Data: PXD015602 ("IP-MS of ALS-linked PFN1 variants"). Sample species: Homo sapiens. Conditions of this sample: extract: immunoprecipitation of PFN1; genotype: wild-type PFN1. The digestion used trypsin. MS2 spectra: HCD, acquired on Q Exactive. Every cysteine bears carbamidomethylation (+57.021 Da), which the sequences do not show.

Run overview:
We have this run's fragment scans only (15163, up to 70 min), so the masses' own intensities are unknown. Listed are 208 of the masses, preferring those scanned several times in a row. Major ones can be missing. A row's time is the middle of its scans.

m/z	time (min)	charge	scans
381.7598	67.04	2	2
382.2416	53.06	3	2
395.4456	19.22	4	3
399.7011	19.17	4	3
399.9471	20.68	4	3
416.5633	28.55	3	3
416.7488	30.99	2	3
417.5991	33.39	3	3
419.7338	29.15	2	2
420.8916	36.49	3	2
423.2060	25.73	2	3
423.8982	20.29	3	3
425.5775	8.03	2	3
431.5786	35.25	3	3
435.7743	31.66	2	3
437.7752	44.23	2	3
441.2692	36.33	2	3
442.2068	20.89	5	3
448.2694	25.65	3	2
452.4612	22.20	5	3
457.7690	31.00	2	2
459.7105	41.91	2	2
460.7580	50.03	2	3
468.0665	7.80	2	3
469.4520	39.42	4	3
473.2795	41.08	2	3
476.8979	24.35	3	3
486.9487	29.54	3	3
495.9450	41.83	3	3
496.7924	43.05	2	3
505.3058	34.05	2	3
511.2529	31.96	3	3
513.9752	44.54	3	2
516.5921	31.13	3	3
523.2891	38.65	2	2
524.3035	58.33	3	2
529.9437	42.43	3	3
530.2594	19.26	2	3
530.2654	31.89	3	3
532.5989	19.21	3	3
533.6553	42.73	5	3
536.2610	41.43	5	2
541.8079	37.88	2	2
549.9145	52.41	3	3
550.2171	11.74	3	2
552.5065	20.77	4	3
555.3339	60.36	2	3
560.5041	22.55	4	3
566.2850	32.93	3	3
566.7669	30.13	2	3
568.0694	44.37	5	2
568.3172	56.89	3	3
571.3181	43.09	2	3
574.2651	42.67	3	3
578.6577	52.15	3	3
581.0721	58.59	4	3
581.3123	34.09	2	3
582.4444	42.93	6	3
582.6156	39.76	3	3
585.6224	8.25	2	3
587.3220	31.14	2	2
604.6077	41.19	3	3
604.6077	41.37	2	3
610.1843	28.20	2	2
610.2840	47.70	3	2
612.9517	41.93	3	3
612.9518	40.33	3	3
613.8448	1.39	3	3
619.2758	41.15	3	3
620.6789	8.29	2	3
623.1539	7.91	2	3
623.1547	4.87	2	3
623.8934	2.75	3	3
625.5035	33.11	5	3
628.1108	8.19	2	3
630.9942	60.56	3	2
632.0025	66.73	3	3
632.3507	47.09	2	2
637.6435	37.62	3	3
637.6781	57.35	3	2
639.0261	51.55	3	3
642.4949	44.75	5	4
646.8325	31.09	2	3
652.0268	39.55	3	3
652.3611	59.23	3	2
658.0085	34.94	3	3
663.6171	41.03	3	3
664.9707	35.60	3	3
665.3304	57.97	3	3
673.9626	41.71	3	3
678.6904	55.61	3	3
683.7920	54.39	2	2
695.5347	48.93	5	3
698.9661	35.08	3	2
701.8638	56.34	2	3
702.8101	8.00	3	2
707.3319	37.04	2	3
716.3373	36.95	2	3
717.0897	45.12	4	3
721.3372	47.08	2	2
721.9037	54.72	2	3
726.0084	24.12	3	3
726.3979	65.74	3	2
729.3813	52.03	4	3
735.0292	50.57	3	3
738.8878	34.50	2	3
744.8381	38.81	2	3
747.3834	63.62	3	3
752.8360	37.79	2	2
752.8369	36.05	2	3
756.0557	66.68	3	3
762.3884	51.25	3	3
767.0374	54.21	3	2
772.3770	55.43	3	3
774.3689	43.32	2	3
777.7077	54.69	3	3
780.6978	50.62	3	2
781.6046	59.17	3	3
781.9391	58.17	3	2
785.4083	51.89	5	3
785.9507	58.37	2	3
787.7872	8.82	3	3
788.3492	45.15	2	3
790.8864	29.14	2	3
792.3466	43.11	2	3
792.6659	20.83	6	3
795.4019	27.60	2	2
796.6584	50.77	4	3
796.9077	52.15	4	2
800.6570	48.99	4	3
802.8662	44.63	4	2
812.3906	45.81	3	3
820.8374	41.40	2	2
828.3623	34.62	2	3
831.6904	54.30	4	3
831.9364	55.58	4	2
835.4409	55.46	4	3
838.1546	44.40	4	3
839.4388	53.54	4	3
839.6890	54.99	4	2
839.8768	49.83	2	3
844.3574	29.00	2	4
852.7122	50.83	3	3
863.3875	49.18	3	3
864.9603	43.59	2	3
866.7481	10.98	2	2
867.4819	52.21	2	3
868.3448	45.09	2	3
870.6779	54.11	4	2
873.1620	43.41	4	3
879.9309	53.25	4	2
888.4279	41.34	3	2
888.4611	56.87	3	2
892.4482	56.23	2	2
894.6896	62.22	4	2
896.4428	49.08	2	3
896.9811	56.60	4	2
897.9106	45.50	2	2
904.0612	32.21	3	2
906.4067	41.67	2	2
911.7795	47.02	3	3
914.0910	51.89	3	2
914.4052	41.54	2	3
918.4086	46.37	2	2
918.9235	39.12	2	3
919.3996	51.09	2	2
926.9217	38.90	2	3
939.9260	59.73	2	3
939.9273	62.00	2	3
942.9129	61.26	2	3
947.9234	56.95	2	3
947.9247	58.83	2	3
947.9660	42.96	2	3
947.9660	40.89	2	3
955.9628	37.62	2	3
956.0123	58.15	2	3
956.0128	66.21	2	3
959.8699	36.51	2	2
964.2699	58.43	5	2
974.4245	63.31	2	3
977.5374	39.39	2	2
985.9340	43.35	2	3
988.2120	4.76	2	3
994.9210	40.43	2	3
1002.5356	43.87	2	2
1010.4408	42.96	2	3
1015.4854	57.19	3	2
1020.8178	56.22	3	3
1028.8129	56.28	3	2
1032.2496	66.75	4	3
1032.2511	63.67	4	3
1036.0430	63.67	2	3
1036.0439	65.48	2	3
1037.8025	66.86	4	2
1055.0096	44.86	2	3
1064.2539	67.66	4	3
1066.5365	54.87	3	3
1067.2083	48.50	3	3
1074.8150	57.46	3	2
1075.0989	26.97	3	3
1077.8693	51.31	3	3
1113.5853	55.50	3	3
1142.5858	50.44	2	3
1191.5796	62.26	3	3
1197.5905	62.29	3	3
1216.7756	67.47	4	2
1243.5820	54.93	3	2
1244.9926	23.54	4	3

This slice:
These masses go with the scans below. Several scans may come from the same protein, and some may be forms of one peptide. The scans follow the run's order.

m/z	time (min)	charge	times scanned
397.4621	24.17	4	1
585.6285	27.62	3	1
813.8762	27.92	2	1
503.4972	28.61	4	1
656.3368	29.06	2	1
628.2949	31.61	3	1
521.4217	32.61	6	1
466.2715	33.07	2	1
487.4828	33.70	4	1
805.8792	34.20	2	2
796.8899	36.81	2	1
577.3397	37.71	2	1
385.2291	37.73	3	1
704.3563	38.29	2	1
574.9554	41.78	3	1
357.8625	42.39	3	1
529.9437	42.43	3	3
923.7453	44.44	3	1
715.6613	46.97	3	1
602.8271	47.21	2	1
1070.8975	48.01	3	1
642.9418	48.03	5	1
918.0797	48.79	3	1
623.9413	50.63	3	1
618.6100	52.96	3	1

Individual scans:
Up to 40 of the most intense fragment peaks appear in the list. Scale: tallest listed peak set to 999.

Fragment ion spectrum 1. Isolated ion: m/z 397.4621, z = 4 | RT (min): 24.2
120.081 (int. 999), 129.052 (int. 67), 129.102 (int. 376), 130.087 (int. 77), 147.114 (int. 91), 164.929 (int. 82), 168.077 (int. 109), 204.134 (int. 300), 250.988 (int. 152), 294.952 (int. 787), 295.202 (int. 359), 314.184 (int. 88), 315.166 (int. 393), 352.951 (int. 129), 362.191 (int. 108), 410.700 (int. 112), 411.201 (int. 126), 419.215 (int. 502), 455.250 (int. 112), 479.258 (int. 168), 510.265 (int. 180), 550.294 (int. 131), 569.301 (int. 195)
Top hit: KSEQLHNVTAFQGK
Chance of being right: 0.90
Protein: Deubiquitinating protein VCPIP1 (VCPIP1, Q96JH7)
Fragment ions: 120.08 immonium F, 129.10 y(1)-H2O, 130.09 y(1)-NH3, 147.11 y(1), 204.13 y(2), 314.18 y(3)-H2O, 315.17 y(3)-NH3, 362.19 b(6)++, 410.70 b(7)-NH3++, 419.22 b(7)++, 479.26 y(4), 510.27 b(9)-H2O++, 550.29 y(5), 569.30 b(5)-NH3

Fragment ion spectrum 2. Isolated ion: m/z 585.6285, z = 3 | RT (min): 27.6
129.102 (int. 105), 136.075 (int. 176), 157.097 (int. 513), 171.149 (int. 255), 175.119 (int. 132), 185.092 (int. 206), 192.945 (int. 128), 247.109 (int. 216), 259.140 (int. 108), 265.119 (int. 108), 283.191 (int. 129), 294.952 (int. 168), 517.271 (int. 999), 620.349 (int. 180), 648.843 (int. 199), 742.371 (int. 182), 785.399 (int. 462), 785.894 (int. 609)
Top hit: SPSWQRPNQGVPSTGR with an M+1 precursor
Chance of being right: 0.80
Protein: PDZ and LIM domain protein 5 (PDLIM5, Q96HC4), if the peptide is right
Fragment ions: 157.10 a(2), 175.12 y(1), 185.09 b(2), 259.14 y(5)++, 517.27 y(5), 648.84 y(12)++, 742.37 b(6), 785.40 y(14)++, 785.89 y(14)++ M+1

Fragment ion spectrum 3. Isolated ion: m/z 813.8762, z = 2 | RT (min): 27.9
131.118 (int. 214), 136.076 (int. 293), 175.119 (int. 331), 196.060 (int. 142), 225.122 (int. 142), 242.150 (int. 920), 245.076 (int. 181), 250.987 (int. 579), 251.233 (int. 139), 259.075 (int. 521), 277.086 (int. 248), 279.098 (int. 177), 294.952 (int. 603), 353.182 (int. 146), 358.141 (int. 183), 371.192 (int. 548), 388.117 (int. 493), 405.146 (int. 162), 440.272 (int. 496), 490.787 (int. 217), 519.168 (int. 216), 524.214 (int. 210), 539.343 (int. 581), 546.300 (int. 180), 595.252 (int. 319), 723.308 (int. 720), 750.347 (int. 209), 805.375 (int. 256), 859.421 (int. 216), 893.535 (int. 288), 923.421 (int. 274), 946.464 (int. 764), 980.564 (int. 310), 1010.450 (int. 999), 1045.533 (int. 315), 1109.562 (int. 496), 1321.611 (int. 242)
Top hit: LQEM(ox)VSSIQASM(ox)DR
Chance of being right: 0.99
Protein: Deubiquitinating protein VCPIP1 (VCPIP1, Q96JH7)
Fragment ions: 175.12 y(1), 225.12 b(2)-NH3, 242.15 b(2), 353.18 b(3)-H2O, 371.19 b(3), 405.15 internal QEM(ox), 524.21 y(4), 595.25 y(5), 723.31 y(6), 859.42 y(8)-CH4SO, 923.42 y(8), 946.46 y(9)-CH4SO, 1010.45 y(9), 1045.53 y(10)-CH4SO, 1321.61 y(12)-CH4SO

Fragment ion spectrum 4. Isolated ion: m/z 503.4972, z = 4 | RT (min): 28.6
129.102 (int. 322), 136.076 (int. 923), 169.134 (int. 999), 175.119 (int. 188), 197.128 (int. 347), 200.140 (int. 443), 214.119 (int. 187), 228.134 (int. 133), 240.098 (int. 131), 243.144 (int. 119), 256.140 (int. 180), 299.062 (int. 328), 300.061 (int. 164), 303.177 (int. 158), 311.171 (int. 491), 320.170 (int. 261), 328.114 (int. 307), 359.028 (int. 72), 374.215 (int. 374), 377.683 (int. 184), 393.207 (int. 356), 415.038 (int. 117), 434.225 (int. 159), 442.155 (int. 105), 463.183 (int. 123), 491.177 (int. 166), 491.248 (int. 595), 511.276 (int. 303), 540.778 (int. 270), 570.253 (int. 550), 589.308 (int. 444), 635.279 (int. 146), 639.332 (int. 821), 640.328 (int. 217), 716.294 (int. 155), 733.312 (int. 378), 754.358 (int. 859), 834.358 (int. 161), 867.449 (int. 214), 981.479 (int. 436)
Top hit: KNPDDYTPVNIDGAHAQR
Chance of being right: 0.99
Protein: Deubiquitinating protein VCPIP1 (VCPIP1, Q96JH7)
Fragment ions: 136.08 immonium Y, 169.13 internal PV-CO, 175.12 y(1), 197.13 internal PV, 200.14 internal NI-CO, 214.12 internal VN, 228.13 internal NI, 243.14 b(2), 256.14 y(4)++, 303.18 y(2), 311.17 internal PVN, 320.17 y(6)++, 328.11 internal PDD, 374.22 y(3), 377.68 y(7)++, 393.21 y(11)+++, 434.23 y(8)++, 442.16 internal NPDD, 491.18 internal PDDY, 491.25 y(9)++, 511.28 y(4), 540.78 y(10)++, 570.25 b(5), 589.31 y(11)++, 639.33 y(6), 716.29 b(6)-NH3, 733.31 b(6), 754.36 y(7), 834.36 b(7), 867.45 y(8), 981.48 y(9)

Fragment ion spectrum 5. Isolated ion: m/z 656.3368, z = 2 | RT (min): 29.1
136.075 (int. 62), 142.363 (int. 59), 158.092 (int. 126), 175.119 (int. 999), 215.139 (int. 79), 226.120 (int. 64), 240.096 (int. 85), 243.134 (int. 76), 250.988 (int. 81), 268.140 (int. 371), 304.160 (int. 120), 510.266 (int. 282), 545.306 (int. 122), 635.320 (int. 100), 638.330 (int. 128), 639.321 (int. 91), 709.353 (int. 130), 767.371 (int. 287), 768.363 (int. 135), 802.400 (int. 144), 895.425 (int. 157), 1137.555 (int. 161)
Top hit: (pyro)-QLEREQEQLR
Chance of being right: 0.90
Protein: A-kinase anchor protein 13 (AKAP13, Q12802)
Fragment ions: 158.09 y(1)-NH3, 175.12 y(1), 215.14 internal LE-CO, 243.13 internal LE, 510.27 b(4), 545.31 y(4), 639.32 b(5), 767.37 b(6), 802.40 y(6), 1137.56 b(9)

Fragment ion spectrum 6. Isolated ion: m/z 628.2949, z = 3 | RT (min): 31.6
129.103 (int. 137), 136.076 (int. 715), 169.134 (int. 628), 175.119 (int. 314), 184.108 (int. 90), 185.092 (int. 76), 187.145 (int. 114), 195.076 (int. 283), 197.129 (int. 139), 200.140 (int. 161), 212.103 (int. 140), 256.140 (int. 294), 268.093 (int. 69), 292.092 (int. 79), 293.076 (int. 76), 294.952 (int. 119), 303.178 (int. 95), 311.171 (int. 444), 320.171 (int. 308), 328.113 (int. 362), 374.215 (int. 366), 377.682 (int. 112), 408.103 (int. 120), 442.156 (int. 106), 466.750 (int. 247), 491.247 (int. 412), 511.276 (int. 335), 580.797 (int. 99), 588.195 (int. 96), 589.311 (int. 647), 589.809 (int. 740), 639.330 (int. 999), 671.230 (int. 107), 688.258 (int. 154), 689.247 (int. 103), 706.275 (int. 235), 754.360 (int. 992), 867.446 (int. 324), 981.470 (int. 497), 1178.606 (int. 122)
Compared with scan 4, the neutral mass is about 128.10 Da lighter. The peaks in common include scan 4's y(4)++, y(6), y(6)++, y(7), y(7)++, y(8), y(9)++ and y(11)++. Shifted by that mass: that scan's b(5) to 442.16 (b(4) here), b(7) to 706.28 (b(6) here).
Top hit: NPDDYTPVNIDGAHAQR
Chance of being right: 0.99
Protein: Deubiquitinating protein VCPIP1 (VCPIP1, Q96JH7)
Fragment ions: 136.08 immonium Y, 169.13 internal PV-CO, 175.12 y(1), 184.11 a(2), 195.08 b(2)-NH3, 197.13 internal PV, 212.10 b(2), 256.14 y(4)++, 303.18 y(2), 311.17 internal PVN, 320.17 y(6)++, 328.11 internal PDD, 374.22 y(3), 377.68 y(7)++, 442.16 b(4), 491.25 y(9)++, 511.28 y(4), 580.80 y(11)-NH3++, 588.20 b(5)-NH3, 589.31 y(11)++, 589.81 y(11)++ M+1, 639.33 y(6), 688.26 b(6)-H2O, 689.25 b(6)-NH3, 706.28 b(6), 754.36 y(7), 867.45 y(8)

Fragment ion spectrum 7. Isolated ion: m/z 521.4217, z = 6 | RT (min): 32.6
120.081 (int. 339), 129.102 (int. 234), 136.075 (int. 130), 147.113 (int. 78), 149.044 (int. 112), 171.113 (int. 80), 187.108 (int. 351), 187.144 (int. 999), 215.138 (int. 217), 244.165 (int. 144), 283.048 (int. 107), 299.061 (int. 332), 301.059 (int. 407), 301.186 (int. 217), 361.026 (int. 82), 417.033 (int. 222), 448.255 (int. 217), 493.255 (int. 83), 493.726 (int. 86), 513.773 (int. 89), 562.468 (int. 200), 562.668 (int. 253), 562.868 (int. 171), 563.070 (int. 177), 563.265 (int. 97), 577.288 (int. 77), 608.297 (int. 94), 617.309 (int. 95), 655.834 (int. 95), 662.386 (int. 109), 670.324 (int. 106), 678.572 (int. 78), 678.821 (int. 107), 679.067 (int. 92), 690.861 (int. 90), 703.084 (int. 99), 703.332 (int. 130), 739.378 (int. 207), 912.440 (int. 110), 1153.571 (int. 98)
Top hit: TLTPGGHAEHDGKPFCHKPCYATLFGPK
Chance of being right: 0.90
Protein: Cysteine-rich protein 2 (CRIP2, P52943)
Fragment ions: 120.08 immonium F, 129.10 y(1)-H2O, 136.08 immonium Y, 147.11 y(1), 187.14 a(2), 215.14 b(2), 244.17 y(2), 301.19 y(3), 448.26 y(4), 577.29 y(10)++, 608.30 y(15)+++, 662.39 y(6), 1153.57 y(10)

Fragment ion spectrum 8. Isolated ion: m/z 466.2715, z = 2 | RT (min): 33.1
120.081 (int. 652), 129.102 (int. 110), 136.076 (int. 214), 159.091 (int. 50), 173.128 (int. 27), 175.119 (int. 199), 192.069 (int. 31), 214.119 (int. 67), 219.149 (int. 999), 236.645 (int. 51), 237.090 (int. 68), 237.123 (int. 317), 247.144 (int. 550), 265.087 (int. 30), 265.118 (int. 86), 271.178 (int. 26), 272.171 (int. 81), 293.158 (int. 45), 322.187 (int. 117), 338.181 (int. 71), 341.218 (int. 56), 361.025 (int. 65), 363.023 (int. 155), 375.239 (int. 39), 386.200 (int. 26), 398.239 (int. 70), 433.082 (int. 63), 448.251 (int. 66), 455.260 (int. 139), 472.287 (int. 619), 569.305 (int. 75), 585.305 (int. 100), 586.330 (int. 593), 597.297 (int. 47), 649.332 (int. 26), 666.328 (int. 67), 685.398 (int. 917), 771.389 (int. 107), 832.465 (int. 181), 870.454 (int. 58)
Top hit: VFVNPSLR
Chance of being right: 0.99
Protein: Peptide deformylase, mitochondrial (PDF, Q9HBH1)
Fragment ions: 120.08 immonium F, 175.12 y(1), 214.12 internal VN, 219.15 a(2), 236.65 y(4)++, 247.14 b(2), 271.18 y(2)-NH3, 455.26 y(4)-NH3, 472.29 y(4), 569.31 y(5)-NH3, 586.33 y(5), 685.40 y(6), 832.47 y(7)

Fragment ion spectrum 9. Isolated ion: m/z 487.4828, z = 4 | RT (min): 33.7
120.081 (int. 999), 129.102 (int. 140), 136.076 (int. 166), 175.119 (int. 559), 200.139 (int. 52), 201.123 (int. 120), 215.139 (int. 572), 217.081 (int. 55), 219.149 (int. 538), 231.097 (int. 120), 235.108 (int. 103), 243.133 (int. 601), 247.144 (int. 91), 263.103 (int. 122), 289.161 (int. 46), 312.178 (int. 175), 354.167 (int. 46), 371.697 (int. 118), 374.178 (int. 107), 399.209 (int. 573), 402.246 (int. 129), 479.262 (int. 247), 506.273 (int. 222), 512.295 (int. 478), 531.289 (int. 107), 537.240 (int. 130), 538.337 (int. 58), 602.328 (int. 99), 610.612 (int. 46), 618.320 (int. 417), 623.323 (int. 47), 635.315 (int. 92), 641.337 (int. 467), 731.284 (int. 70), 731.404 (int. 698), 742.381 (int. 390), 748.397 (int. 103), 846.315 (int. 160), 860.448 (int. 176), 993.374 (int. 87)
Top hit: VFDENKEDDLTELSHR
Chance of being right: 0.90
Protein: Protein diaphanous homolog 2 (DIAPH2, O60879)
Fragment ions: 120.08 immonium F, 175.12 y(1), 201.12 internal LS, 215.14 internal LT, 219.15 a(2), 231.10 internal TE, 235.11 internal FD-CO, 247.14 b(2), 263.10 internal FD, 312.18 y(2), 371.70 y(6)++, 399.21 y(3), 512.30 y(4), 623.32 y(5)-H2O, 641.34 y(5), 742.38 y(6)
Further peaks fit a co-eluting peptide: IEISELNR (2+, m/z 487.27): 243.13 b(2), 289.16 y(2), 402.25 y(3), 531.29 y(4), 618.32 y(5), 731.40 y(6), 860.45 y(7)

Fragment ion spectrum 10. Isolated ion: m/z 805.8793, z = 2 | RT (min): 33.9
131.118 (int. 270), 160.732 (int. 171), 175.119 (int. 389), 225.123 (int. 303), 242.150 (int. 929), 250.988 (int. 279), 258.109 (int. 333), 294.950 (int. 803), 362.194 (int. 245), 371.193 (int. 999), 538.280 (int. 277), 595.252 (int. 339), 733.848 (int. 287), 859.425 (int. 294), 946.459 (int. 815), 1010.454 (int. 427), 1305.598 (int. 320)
Compared with scan 3, this peptide measures about 15.99 Da lighter. Shared peaks include that scan's b(2), b(3), y(1), y(5) and y(9).
Top hit: LQEMVSSIQASM(ox)DR
Chance of being right: 0.90
Protein: Deubiquitinating protein VCPIP1 (VCPIP1, Q96JH7)
Fragment ions: 175.12 y(1), 225.12 b(2)-NH3, 242.15 b(2), 258.11 internal QE, 371.19 b(3), 595.25 y(5), 859.43 y(8)-CH4SO, 946.46 y(9)-CH4SO, 1010.45 y(9)

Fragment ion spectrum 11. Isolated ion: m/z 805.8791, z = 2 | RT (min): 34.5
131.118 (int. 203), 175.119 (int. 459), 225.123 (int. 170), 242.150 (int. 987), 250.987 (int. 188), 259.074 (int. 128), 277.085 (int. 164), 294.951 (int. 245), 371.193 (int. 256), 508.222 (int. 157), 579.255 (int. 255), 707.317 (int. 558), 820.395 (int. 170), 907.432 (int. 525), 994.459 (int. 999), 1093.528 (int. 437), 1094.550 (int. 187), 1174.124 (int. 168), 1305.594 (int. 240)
The same precursor as scan 10. A modification may sit on another residue here, which would move the fragments between the two sites. Shared peaks include scan 10's b(2), b(3) and y(1).
Top hit: LQEM(ox)VSSIQASMDR
Chance of being right: 0.99
Protein: Deubiquitinating protein VCPIP1 (VCPIP1, Q96JH7)
Fragment ions: 175.12 y(1), 225.12 b(2)-NH3, 242.15 b(2), 259.07 internal EM(ox)-H2O, 277.09 internal EM(ox), 371.19 b(3), 508.22 y(4), 579.26 y(5), 707.32 y(6), 820.40 y(7), 907.43 y(8), 994.46 y(9), 1093.53 y(10)

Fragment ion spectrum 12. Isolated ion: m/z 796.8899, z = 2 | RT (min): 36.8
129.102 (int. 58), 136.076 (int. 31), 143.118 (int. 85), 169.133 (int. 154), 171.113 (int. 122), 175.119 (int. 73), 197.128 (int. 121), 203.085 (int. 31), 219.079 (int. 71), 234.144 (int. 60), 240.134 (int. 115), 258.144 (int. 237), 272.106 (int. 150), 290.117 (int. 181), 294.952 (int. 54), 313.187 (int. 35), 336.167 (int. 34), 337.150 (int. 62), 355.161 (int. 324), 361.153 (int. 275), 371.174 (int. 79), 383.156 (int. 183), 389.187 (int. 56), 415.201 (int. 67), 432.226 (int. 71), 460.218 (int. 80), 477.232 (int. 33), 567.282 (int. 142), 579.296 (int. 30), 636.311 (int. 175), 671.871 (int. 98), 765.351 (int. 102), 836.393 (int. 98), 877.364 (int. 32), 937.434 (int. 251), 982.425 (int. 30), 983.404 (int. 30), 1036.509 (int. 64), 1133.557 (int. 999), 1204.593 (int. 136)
Top hit: VASMAPVTAEGFQER
Chance of being right: 0.99
Protein: Cytoplasmic 60S subunit biogenesis factor ZNF622 (ZNF622, Q969S3)
Fragment ions: 143.12 a(2), 169.13 internal PV-CO, 171.11 b(2), 175.12 y(1), 197.13 internal PV, 203.09 internal MA, 219.08 internal SM, 240.13 b(3)-H2O, 258.14 b(3), 272.11 internal ASM-H2O, 290.12 internal ASM, 361.15 internal ASMA, 371.17 b(4)-H2O, 389.19 b(4), 432.23 y(3), 460.22 b(5), 567.28 y(10)++, 579.30 y(4), 636.31 y(5), 765.35 y(6), 836.39 y(7), 937.43 y(8), 1036.51 y(9), 1133.56 y(10), 1204.59 y(11)

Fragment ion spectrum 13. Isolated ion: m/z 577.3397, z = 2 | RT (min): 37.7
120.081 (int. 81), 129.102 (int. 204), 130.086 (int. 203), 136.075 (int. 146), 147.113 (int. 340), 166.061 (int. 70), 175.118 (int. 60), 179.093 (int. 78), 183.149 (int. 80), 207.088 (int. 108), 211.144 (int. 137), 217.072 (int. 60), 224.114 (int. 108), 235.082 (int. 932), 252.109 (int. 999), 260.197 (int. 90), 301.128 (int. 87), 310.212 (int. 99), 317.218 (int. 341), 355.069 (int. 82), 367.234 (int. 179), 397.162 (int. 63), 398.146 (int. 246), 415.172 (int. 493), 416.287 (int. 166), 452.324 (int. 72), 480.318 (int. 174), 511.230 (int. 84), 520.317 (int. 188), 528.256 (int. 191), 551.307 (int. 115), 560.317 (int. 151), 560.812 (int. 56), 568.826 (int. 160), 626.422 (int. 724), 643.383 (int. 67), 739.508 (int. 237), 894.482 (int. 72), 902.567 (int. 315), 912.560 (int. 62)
Top hit: NHYIPLVGIK
Chance of being right: 0.99
Protein: Deubiquitinating protein VCPIP1 (VCPIP1, Q96JH7)
Fragment ions: 129.10 y(1)-H2O, 130.09 y(1)-NH3, 136.08 immonium Y, 147.11 y(1), 183.15 internal IP-CO, 211.14 internal IP, 224.11 a(2), 235.08 b(2)-NH3, 252.11 b(2), 260.20 y(2), 301.13 internal HY, 310.21 internal PLV, 317.22 y(3), 367.23 internal PLVG, 397.16 b(3)-H2O, 398.15 b(3)-NH3, 415.17 b(3), 416.29 y(4), 480.32 internal PLVGI, 511.23 b(4)-NH3, 520.32 y(9)++, 528.26 b(4), 568.83 prec-NH3++, 626.42 y(6), 739.51 y(7), 894.48 b(8), 902.57 y(8)

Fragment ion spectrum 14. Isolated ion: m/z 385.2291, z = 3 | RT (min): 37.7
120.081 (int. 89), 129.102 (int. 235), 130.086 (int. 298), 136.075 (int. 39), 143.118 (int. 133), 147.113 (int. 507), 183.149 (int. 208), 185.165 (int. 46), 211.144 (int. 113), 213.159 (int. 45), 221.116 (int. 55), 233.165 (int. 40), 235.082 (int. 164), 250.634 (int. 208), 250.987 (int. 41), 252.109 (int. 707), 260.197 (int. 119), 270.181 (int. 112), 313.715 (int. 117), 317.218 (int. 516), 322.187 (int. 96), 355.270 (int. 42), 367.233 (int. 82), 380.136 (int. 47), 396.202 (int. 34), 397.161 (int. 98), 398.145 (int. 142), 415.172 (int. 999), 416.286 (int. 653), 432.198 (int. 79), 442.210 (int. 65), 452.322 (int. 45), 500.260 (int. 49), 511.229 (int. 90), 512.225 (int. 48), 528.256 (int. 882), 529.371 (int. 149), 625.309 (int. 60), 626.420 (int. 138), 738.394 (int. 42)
Same neutral mass as scan 13, at another charge and at about the same time. The peaks in common include that scan's b(2), b(3), b(4), y(1), y(2), y(3), y(4) and y(6).
Top hit: NHYIPLVGIK
Chance of being right: 0.99
Protein: Deubiquitinating protein VCPIP1 (VCPIP1, Q96JH7)
Fragment ions: 129.10 y(1)-H2O, 130.09 y(1)-NH3, 136.08 immonium Y, 147.11 y(1), 183.15 internal IP-CO, 185.17 internal LV-CO, 211.14 internal IP, 213.16 internal LV, 235.08 b(2)-NH3, 252.11 b(2), 260.20 y(2), 270.18 internal LVG, 313.72 y(6)++, 317.22 y(3), 367.23 internal PLVG, 397.16 b(3)-H2O, 398.15 b(3)-NH3, 415.17 b(3), 416.29 y(4), 500.26 a(4), 511.23 b(4)-NH3, 528.26 b(4), 529.37 y(5), 625.31 b(5), 626.42 y(6), 738.39 b(6)

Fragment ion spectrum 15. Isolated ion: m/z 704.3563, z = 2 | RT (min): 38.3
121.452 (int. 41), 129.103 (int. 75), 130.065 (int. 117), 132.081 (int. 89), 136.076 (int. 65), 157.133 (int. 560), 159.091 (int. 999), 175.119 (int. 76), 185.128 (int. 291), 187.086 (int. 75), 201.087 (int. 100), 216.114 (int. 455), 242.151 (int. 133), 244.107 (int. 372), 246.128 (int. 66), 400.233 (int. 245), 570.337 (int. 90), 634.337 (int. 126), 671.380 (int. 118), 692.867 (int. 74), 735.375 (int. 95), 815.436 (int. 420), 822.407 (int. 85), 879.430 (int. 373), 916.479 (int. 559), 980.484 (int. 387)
Top hit: ALGWTGSTGAALM(ox)R
Chance of being right: 0.99
Protein: Cytoplasmic 60S subunit biogenesis factor ZNF622 (ZNF622, Q969S3)
Fragment ions: 157.13 a(2), 159.09 immonium W, 175.12 y(1), 185.13 b(2), 216.11 internal GW-CO, 242.15 b(3), 244.11 internal GW, 570.34 y(6)-CH4SO, 634.34 y(6), 671.38 y(7)-CH4SO, 735.38 y(7), 815.44 y(9)-CH4SO, 822.41 y(8), 879.43 y(9), 916.48 y(10)-CH4SO, 980.48 y(10)

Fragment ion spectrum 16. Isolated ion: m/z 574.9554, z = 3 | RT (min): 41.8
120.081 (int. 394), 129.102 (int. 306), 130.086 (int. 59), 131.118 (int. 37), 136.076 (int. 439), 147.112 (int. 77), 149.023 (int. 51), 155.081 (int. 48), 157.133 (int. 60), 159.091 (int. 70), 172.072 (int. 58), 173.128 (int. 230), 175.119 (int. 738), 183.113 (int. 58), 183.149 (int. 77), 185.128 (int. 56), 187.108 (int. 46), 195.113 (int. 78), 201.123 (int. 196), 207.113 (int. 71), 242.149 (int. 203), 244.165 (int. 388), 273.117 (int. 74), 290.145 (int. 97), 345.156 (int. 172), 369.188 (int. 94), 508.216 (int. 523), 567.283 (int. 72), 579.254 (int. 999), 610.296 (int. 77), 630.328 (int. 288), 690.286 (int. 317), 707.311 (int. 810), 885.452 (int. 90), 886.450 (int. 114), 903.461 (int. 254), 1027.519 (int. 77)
Relative to scan 11, the neutral mass is about 112.10 Da heavier. The peaks in common include that scan's y(1), y(4), y(5) and y(6).
Top hit: KLQEMVSSIQASMDR
Chance of being right: 0.99
Protein: Deubiquitinating protein VCPIP1 (VCPIP1, Q96JH7)
Fragment ions: 173.13 internal SI-CO, 175.12 y(1), 183.11 internal SI-H2O, 187.11 internal VS, 201.12 internal SI, 242.15 internal LQ, 273.12 y(2)-NH3, 290.15 y(2), 345.16 y(6)-H2O++, 508.22 y(4), 579.25 y(5), 630.33 b(5), 690.29 y(6)-NH3, 707.31 y(6), 885.45 b(8)-H2O, 903.46 b(8)

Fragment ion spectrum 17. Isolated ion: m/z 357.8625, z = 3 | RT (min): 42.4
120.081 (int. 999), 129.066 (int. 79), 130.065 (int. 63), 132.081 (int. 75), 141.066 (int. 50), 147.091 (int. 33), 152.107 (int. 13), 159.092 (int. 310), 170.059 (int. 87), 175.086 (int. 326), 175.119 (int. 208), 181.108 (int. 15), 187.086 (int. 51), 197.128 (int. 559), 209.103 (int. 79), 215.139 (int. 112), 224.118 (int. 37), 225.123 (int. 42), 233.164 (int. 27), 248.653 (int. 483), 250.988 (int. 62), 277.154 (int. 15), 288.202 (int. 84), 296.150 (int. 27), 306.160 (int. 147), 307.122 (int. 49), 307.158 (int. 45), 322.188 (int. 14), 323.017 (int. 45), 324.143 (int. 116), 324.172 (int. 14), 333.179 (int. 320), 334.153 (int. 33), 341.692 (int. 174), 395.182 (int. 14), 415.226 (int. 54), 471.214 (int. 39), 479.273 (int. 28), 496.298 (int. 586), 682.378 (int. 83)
Top hit: ELFWHALR
Chance of being right: 0.99
Protein: Deubiquitinating protein VCPIP1 (VCPIP1, Q96JH7)
Fragment ions: 120.08 immonium F, 159.09 immonium W, 175.12 y(1), 181.11 internal HA-CO, 209.10 internal HA, 215.14 a(2), 225.12 b(2)-H2O, 248.65 y(4)++, 277.15 y(6)+++, 288.20 y(2), 296.15 internal WH-CO, 306.16 internal FW-CO, 322.19 internal HAL, 324.14 internal WH, 333.18 y(5)-NH3++, 334.15 internal FW, 341.69 y(5)++, 395.18 internal WHA, 415.23 y(6)++, 471.21 internal FWH, 479.27 y(4)-NH3, 496.30 y(4), 682.38 y(5)

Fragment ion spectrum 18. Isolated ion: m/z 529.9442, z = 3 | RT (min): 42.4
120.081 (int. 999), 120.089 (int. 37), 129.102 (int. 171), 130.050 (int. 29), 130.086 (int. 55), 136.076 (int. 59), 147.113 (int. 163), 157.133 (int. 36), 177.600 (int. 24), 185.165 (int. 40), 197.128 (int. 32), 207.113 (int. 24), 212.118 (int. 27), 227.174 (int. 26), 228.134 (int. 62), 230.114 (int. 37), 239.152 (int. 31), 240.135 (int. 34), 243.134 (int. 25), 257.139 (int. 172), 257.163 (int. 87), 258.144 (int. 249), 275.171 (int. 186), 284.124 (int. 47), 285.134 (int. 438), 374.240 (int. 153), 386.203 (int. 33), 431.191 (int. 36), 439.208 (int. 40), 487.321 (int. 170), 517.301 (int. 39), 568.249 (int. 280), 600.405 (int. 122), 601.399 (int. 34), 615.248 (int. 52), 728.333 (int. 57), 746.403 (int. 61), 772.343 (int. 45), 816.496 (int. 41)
Top hit: HFPGEFGSEILVQK
Chance of being right: 0.99
Protein: Deubiquitinating protein VCPIP1 (VCPIP1, Q96JH7)
Fragment ions: 120.08 immonium F, 129.10 y(1)-H2O, 130.09 y(1)-NH3, 147.11 y(1), 227.17 internal IL, 228.13 internal VQ, 243.13 internal EI, 257.14 a(2), 257.16 y(2)-H2O, 258.14 y(2)-NH3, 275.17 y(2), 284.12 internal PGE, 285.13 b(2), 374.24 y(3), 431.19 internal FPGE, 439.21 b(4), 487.32 y(4), 568.25 b(5), 600.41 y(5), 772.34 b(7), 816.50 y(7)

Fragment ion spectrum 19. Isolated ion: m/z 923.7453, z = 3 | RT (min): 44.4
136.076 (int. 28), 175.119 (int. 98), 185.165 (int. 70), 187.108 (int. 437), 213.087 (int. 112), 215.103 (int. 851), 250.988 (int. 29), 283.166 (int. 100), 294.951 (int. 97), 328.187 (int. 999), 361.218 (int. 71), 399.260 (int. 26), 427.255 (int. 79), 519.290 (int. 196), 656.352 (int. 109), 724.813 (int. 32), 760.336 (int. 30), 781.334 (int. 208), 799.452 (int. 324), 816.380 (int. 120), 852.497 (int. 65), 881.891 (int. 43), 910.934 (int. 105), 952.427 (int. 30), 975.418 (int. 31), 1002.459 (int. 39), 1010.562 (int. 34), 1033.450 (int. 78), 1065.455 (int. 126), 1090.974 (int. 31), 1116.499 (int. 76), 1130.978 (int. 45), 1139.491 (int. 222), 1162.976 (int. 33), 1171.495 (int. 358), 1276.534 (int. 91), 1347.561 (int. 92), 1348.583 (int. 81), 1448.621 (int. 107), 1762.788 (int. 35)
Top hit: DVLVPDYGM(ox)SNLTACNWCHGTSVR with an M+1 precursor
Chance of being right: 0.99
Protein: Deubiquitinating protein VCPIP1 (VCPIP1, Q96JH7)
Fragment ions: 136.08 immonium Y, 175.12 y(1), 187.11 a(2), 213.09 internal PD, 215.10 b(2), 328.19 b(3), 361.22 y(3), 399.26 a(4), 427.26 b(4), 519.29 y(5), 656.35 y(6), 724.81 y(12)++, 816.38 y(7), 881.89 y(15)++, 975.42 y(17)-NH3++, 1002.46 y(8), 1033.45 y(18)-CH4SO++, 1065.46 y(18)++, 1116.50 y(9), 1139.49 y(20)-CH4SO++, 1162.98 y(20)-NH3++, 1171.50 y(20)++, 1276.53 y(10), 1347.56 y(11), 1448.62 y(12), 1762.79 y(15)

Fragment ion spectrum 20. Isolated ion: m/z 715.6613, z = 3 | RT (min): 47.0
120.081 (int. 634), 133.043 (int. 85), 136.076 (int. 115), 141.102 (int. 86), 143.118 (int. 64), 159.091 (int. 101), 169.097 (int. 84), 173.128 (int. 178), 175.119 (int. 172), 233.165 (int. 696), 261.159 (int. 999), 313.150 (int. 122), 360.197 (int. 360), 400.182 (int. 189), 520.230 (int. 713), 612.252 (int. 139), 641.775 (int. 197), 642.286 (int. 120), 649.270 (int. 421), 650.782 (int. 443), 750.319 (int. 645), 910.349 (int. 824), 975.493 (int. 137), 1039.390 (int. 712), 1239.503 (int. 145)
Top hit: LFFPASGSVSIECTECGQR
Chance of being right: 0.99
Protein: Deubiquitinating protein VCPIP1 (VCPIP1, Q96JH7)
Fragment ions: 120.08 immonium F, 133.04 immonium C(cam), 141.10 internal PA-CO, 169.10 internal PA, 175.12 y(1), 233.17 a(2), 261.16 b(2), 313.15 internal PASG, 360.20 y(3), 400.18 internal PASGS, 520.23 y(4), 649.27 y(5), 750.32 y(6), 910.35 y(7), 975.49 b(10)-H2O, 1039.39 y(8), 1239.50 y(10)

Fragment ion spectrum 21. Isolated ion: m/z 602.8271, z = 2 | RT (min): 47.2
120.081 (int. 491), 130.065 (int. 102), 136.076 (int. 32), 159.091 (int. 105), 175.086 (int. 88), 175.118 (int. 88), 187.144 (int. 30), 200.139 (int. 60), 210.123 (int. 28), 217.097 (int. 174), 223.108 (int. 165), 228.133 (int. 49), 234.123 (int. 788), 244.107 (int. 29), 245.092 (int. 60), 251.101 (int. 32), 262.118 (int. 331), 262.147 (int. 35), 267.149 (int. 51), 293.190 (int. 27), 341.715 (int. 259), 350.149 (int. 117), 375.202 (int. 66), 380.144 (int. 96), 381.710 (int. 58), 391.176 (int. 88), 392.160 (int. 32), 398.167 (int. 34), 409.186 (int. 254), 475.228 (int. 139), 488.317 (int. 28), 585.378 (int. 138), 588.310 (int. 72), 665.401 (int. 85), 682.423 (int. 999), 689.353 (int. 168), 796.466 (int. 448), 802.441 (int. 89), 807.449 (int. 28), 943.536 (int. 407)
Top hit: NFFNPPIISR
Chance of being right: 0.99
Protein: Coagulation factor V (F5, P12259)
Fragment ions: 120.08 immonium F, 175.12 y(1), 234.12 a(2), 244.11 b(2)-H2O, 245.09 b(2)-NH3, 262.12 b(2), 262.15 y(2), 293.19 y(5)++, 341.72 y(6)++, 391.18 b(3)-H2O, 392.16 b(3)-NH3, 409.19 b(3), 488.32 y(4), 665.40 y(6)-NH3, 682.42 y(6), 796.47 y(7), 943.54 y(8)

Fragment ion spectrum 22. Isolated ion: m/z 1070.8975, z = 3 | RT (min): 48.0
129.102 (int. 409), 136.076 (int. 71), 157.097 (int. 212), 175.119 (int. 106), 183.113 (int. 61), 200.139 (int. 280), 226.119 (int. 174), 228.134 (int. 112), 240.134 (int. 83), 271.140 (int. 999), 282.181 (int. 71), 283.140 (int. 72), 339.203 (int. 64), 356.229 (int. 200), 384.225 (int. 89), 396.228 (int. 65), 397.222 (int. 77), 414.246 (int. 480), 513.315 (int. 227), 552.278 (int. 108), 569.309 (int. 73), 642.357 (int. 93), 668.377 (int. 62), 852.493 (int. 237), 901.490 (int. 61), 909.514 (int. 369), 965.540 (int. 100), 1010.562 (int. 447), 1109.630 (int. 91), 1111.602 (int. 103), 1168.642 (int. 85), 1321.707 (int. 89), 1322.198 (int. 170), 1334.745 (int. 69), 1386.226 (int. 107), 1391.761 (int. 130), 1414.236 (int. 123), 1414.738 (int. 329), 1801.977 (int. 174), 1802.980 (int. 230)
Top hit: GVNIGGAGSYIYEKPLAEGPQVTGPIEVPAAR
Chance of being right: 0.99
Protein: Cysteine-rich protein 2 (CRIP2, P52943)
Fragment ions: 129.10 a(2), 136.08 immonium Y, 157.10 b(2), 175.12 y(1), 200.14 internal NI-CO, 226.12 internal PQ, 228.13 internal NI, 240.13 internal PAA, 271.14 b(3), 282.18 internal PLA, 283.14 internal GPQ, 339.20 internal VPAA, 356.23 a(4), 384.23 b(4), 397.22 y(4)-NH3, 414.25 y(4), 513.32 y(5), 552.28 b(7)-NH3, 569.31 b(7), 642.36 y(6), 852.49 y(8), 901.49 y(18)++, 909.51 y(9), 965.54 y(19)++, 1010.56 y(10), 1109.63 y(11), 1111.60 y(21)++, 1321.71 y(25)++, 1322.20 y(25)++ M+1, 1334.75 y(13), 1391.76 y(14), 1414.24 y(28)++, 1414.74 y(28)++ M+1, 1801.98 y(18), 1802.98 y(18) M+1

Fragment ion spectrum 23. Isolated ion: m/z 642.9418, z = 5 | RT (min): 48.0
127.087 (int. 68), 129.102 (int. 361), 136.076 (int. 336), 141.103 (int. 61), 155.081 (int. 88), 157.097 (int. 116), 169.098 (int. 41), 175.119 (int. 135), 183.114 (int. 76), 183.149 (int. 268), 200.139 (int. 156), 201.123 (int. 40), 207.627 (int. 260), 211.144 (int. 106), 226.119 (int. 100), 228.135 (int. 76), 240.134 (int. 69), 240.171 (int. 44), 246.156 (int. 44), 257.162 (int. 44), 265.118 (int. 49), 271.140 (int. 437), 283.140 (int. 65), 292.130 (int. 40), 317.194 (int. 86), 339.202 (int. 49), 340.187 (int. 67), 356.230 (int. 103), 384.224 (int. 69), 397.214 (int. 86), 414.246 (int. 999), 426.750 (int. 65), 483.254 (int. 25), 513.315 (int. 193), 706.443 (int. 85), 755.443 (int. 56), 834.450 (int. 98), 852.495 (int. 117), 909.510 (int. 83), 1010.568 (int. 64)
Same neutral mass as scan 22, at another charge and at about the same time. The peaks in common include scan 22's b(3), b(4), y(1), y(4), y(5), y(8), y(9) and y(10).
Top hit: GVNIGGAGSYIYEKPLAEGPQVTGPIEVPAAR
Chance of being right: 0.90
Protein: Cysteine-rich protein 2 (CRIP2, P52943)
Fragment ions: 127.09 internal GP-CO, 129.10 a(2), 136.08 immonium Y, 141.10 internal PA-CO, 155.08 internal GP, 157.10 b(2), 169.10 internal PA, 175.12 y(1), 183.11 internal VT-H2O, 183.15 internal PL-CO, 200.14 internal NI-CO, 201.12 internal VT, 207.63 y(4)++, 211.14 internal PL, 226.12 internal PQ, 228.14 internal NI, 240.13 internal PAA, 246.16 y(2), 257.16 y(5)++, 271.14 b(3), 283.14 internal GPQ, 317.19 y(3), 339.20 internal VPAA, 340.19 internal PIE, 356.23 a(4), 384.22 b(4), 414.25 y(4), 426.75 y(8)++, 483.25 internal PQVTG, 513.32 y(5), 755.44 y(7), 852.50 y(8), 909.51 y(9), 1010.57 y(10)

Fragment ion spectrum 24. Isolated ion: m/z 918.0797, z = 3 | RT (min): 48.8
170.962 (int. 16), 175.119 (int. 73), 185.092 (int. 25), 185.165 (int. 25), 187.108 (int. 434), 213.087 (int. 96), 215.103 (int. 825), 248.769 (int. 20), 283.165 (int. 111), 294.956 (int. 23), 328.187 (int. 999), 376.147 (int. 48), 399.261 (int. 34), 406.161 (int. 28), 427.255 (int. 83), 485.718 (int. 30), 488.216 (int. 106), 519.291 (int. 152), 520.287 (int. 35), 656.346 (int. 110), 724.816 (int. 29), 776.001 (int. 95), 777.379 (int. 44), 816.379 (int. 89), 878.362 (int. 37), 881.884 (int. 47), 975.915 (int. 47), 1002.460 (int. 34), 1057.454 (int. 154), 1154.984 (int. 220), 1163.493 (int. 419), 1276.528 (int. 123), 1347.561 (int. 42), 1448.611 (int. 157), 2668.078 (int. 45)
Top hit: DVLVPDYGMSNLTACNWCHGTSVR
Chance of being right: 0.99
Protein: Deubiquitinating protein VCPIP1 (VCPIP1, Q96JH7)
Fragment ions: 175.12 y(1), 185.09 internal PD-CO, 187.11 a(2), 213.09 internal PD, 215.10 b(2), 328.19 b(3), 376.15 internal PDY, 399.26 a(4), 427.26 b(4), 519.29 y(5), 656.35 y(6), 724.82 y(12)++, 816.38 y(7), 881.88 y(15)++, 975.92 y(17)++, 1002.46 y(8), 1057.45 y(18)++, 1154.98 y(20)-NH3++, 1163.49 y(20)++, 1276.53 y(10), 1347.56 y(11), 1448.61 y(12)

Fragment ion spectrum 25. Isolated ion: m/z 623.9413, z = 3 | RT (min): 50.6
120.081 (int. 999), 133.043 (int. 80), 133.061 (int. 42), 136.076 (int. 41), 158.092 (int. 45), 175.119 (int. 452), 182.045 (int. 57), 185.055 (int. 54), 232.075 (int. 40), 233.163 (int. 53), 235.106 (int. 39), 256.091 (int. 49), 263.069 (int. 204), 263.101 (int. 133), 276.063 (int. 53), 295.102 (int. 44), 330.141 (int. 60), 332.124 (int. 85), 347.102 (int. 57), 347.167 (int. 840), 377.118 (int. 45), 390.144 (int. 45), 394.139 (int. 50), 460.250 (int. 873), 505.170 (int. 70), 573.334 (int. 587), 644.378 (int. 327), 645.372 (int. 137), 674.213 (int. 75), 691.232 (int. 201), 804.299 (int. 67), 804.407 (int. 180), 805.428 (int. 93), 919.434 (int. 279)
Top hit: DM(ox)NQGELFDCALLGDR
Chance of being right: 0.99
Protein: Deubiquitinating protein VCPIP1 (VCPIP1, Q96JH7)
Fragment ions: 120.08 immonium F, 133.04 immonium C(cam), 158.09 y(1)-NH3, 175.12 y(1), 232.08 internal CA, 235.11 internal FD-CO, 263.07 b(2), 263.10 internal FD, 276.06 internal DC, 330.14 y(3)-NH3, 347.10 internal DCA, 347.17 y(3), 377.12 b(3), 390.14 internal M(ox)NQ, 460.25 y(4), 505.17 b(4), 573.33 y(5), 644.38 y(6), 674.21 b(6)-NH3, 691.23 b(6), 804.41 y(7), 919.43 y(8)

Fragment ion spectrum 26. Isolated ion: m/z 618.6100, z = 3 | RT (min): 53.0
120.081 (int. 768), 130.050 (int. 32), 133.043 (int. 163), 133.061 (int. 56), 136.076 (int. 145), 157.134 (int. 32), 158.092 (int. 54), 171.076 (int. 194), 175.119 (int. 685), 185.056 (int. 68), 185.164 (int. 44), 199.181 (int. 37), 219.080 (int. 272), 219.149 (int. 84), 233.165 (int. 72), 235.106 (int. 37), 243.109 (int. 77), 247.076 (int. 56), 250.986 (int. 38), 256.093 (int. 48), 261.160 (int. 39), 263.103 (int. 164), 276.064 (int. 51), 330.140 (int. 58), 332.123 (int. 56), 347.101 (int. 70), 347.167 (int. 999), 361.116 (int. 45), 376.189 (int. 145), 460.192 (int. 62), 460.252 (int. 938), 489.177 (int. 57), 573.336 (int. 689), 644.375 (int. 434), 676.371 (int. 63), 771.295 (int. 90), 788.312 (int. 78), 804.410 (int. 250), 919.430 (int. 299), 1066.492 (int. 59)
Compared with scan 25, the neutral mass is about 15.99 Da lighter. Shared peaks include that scan's y(1), y(3), y(4), y(5), y(6), y(7) and y(8). Moved by the same mass: that scan's b(2) to 247.08, b(3) to 361.12, b(4) to 489.18.
Top hit: DMNQGELFDCALLGDR
Chance of being right: 0.99
Protein: Deubiquitinating protein VCPIP1 (VCPIP1, Q96JH7)
Fragment ions: 120.08 immonium F, 133.04 immonium C(cam), 158.09 y(1)-NH3, 175.12 y(1), 219.08 a(2), 233.17 internal LF-CO, 235.11 internal FD-CO, 243.11 internal NQ, 247.08 b(2), 261.16 internal LF, 263.10 internal FD, 276.06 internal DC, 330.14 y(3)-NH3, 347.10 internal DCA, 347.17 y(3), 361.12 b(3), 376.19 internal LFD, 460.25 y(4), 489.18 b(4), 573.34 y(5), 644.38 y(6), 771.30 b(7)-NH3, 804.41 y(7), 919.43 y(8), 1066.49 y(9)

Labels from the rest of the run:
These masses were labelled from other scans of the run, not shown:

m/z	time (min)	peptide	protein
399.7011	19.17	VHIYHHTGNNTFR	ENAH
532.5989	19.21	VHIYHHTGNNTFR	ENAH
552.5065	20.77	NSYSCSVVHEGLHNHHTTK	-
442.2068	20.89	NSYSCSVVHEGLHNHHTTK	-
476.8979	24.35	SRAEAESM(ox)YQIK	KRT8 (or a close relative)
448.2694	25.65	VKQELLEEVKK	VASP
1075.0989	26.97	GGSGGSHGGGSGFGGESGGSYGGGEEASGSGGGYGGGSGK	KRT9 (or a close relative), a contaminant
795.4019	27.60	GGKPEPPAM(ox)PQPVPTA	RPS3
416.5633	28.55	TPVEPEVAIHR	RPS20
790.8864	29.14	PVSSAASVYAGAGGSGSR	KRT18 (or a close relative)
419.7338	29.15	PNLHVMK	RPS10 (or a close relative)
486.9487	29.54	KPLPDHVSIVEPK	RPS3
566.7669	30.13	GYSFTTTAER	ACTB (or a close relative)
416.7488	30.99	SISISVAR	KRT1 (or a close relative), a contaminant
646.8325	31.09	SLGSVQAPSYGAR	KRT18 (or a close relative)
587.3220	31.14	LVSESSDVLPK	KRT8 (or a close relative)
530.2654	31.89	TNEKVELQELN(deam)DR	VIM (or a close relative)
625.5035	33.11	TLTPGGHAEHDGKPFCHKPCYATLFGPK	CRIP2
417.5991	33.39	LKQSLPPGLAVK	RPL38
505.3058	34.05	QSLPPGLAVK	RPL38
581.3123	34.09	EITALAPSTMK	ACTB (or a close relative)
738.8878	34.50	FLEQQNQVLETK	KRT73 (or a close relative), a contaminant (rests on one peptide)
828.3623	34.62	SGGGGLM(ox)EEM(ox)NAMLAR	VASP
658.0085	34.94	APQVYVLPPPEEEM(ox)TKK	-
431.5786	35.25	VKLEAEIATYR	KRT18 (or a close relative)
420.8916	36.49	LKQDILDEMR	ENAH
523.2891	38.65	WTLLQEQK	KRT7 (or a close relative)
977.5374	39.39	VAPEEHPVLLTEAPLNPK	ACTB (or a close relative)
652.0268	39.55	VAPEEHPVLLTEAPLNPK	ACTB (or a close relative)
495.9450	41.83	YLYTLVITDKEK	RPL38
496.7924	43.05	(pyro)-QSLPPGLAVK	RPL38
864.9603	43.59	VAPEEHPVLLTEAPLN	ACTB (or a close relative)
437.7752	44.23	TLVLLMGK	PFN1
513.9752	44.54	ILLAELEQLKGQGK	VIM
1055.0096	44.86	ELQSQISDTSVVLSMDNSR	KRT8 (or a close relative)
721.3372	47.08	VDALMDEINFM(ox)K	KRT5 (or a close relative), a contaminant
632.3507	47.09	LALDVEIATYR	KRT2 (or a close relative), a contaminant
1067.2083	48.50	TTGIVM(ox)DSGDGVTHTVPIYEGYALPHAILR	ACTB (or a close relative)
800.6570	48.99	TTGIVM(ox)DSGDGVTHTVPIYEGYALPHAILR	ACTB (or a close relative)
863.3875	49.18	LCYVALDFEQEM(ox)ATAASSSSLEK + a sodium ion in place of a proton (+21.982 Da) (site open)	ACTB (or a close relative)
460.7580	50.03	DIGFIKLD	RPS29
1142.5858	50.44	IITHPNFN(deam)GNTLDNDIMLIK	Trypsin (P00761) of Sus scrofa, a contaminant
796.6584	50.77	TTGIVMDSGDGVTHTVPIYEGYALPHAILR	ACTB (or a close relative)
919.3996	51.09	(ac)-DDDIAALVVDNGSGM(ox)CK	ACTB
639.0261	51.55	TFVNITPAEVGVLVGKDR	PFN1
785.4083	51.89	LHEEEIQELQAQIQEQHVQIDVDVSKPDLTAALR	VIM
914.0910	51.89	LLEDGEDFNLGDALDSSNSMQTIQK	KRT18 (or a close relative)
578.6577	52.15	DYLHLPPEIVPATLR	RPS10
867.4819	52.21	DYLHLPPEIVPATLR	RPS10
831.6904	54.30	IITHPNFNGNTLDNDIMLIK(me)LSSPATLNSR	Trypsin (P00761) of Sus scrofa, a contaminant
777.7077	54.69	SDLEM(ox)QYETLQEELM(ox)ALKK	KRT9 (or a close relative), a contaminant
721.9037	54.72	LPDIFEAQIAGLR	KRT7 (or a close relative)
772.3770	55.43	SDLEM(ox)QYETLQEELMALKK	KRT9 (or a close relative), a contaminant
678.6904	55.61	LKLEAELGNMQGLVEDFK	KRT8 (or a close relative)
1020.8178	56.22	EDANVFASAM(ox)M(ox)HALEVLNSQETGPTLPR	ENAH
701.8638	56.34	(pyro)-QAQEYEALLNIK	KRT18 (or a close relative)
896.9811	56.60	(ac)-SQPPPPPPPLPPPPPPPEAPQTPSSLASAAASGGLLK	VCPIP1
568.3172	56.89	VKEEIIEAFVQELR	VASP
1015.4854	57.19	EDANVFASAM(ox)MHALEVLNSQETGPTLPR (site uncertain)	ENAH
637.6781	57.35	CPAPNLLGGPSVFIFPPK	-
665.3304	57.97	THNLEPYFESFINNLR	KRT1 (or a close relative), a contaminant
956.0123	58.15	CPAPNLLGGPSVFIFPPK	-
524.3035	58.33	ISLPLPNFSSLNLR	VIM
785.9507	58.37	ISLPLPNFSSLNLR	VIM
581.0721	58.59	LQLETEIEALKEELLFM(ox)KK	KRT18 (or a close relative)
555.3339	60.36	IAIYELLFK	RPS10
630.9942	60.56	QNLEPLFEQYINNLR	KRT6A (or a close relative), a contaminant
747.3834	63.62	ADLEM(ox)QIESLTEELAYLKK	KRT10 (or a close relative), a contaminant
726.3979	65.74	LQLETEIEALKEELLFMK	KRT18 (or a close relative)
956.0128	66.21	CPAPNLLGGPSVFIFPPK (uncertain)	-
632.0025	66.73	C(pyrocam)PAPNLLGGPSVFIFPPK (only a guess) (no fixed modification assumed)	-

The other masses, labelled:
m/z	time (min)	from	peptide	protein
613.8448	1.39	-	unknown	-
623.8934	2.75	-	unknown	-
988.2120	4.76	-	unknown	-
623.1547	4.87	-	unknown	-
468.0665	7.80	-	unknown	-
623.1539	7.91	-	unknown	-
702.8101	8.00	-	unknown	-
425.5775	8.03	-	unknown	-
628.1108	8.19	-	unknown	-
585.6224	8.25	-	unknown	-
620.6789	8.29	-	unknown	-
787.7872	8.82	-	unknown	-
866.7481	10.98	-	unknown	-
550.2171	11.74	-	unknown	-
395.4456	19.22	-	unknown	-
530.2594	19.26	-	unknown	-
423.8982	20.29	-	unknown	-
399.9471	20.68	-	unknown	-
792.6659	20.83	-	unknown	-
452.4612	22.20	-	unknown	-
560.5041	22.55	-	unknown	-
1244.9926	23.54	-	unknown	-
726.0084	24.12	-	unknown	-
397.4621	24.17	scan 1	KSEQLHNVTAFQGK	VCPIP1
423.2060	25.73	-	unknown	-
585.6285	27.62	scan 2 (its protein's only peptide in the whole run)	SPSWQRPNQGVPSTGR with an M+1 precursor (uncertain)	PDLIM5, if the peptide is right (rests on one peptide)
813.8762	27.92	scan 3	LQEM(ox)VSSIQASM(ox)DR	VCPIP1
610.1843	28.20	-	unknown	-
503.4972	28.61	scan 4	KNPDDYTPVNIDGAHAQR	VCPIP1
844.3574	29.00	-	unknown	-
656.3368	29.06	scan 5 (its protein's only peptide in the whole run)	(pyro)-QLEREQEQLR	AKAP13 (rests on one peptide)
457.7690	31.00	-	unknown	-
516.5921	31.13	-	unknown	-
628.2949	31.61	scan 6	NPDDYTPVNIDGAHAQR	VCPIP1
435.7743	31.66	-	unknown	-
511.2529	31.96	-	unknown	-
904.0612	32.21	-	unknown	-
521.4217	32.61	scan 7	TLTPGGHAEHDGKPFCHKPCYATLFGPK	CRIP2
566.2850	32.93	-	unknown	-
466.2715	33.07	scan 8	VFVNPSLR	PDF
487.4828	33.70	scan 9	VFDENKEDDLTELSHR	DIAPH2
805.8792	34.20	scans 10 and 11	LQEM(ox)VSSIQASMDR	VCPIP1
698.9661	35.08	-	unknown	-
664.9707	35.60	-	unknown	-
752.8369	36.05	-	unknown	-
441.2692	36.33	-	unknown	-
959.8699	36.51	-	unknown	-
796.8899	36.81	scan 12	VASMAPVTAEGFQER	ZNF622
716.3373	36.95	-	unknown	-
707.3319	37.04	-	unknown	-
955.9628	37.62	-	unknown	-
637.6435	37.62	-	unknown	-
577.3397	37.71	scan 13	NHYIPLVGIK	VCPIP1
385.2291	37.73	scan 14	NHYIPLVGIK	VCPIP1
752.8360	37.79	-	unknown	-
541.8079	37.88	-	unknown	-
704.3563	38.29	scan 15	ALGWTGSTGAALM(ox)R	ZNF622
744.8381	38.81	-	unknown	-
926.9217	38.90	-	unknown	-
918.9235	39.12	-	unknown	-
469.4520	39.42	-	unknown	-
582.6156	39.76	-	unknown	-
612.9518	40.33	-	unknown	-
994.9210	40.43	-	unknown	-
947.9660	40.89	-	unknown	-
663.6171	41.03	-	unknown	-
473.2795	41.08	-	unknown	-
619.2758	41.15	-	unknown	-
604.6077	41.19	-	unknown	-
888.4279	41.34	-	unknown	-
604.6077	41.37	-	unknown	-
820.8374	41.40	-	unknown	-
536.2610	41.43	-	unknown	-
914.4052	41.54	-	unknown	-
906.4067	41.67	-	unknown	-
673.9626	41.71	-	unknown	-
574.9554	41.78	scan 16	KLQEMVSSIQASMDR	VCPIP1
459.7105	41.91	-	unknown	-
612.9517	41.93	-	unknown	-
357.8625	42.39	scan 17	ELFWHALR	VCPIP1
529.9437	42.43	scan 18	HFPGEFGSEILVQK	VCPIP1
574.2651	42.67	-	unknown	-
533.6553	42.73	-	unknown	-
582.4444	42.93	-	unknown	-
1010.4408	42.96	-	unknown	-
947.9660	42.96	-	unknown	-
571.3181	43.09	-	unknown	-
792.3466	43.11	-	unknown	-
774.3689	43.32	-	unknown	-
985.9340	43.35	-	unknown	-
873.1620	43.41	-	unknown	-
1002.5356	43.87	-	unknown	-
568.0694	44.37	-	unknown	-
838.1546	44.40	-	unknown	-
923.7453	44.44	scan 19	DVLVPDYGM(ox)SNLTACNWCHGTSVR with an M+1 precursor	VCPIP1
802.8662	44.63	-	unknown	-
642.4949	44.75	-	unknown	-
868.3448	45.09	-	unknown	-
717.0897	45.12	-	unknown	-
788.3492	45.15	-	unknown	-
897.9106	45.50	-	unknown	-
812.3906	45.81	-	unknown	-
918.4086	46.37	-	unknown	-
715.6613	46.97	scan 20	LFFPASGSVSIECTECGQR	VCPIP1
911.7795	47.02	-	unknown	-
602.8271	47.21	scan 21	NFFNPPIISR	F5
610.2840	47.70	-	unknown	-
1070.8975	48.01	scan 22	GVNIGGAGSYIYEKPLAEGPQVTGPIEVPAAR	CRIP2
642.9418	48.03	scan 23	GVNIGGAGSYIYEKPLAEGPQVTGPIEVPAAR	CRIP2
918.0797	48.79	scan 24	DVLVPDYGMSNLTACNWCHGTSVR	VCPIP1
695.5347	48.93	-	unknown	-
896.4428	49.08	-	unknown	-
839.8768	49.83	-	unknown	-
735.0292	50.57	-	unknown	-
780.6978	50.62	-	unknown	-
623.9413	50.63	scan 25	DM(ox)NQGELFDCALLGDR	VCPIP1
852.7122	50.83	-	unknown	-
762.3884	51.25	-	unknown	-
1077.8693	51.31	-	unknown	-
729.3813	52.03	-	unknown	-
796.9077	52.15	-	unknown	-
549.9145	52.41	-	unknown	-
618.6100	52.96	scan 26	DMNQGELFDCALLGDR	VCPIP1
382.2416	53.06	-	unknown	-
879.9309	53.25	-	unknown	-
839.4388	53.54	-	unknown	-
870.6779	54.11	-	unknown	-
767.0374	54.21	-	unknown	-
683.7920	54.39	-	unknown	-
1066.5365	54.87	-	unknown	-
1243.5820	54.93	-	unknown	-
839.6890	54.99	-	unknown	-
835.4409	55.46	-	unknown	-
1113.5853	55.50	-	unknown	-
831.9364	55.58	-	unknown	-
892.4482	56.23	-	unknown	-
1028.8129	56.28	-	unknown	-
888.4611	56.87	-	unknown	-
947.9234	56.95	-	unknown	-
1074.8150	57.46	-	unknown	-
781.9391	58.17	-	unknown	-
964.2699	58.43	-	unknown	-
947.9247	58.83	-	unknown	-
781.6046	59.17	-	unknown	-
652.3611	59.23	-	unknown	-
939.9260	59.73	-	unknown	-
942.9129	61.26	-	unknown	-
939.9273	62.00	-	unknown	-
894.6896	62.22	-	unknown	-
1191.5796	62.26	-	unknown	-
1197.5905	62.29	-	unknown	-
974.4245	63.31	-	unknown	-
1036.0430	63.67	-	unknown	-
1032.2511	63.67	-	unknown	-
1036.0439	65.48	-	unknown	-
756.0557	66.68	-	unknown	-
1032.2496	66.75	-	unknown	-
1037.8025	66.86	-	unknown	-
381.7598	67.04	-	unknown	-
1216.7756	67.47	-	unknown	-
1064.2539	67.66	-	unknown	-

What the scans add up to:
- Scans 1, 3, 4, 6, 10, 11, 13, 14, 16, 17, 18, 19, 20, 24, 25 and 26: 11 peptides of Deubiquitinating protein VCPIP1 (VCPIP1, Q96JH7). These scans cover residues 58-76, 151-166, 232-239, 353-362, 524-547, 633-646, 658-675, 1015-1028 and 1108-1122 of its 1222 residues.
- Scans 7, 22 and 23: 2 peptides of Cysteine-rich protein 2 (CRIP2, P52943). These scans cover residues 38-97 of its 208 residues.
- Scans 12 and 15: 2 peptides of Cytoplasmic 60S subunit biogenesis factor ZNF622 (ZNF622, Q969S3). These scans cover residues 36-50 and 428-441 of its 477 residues.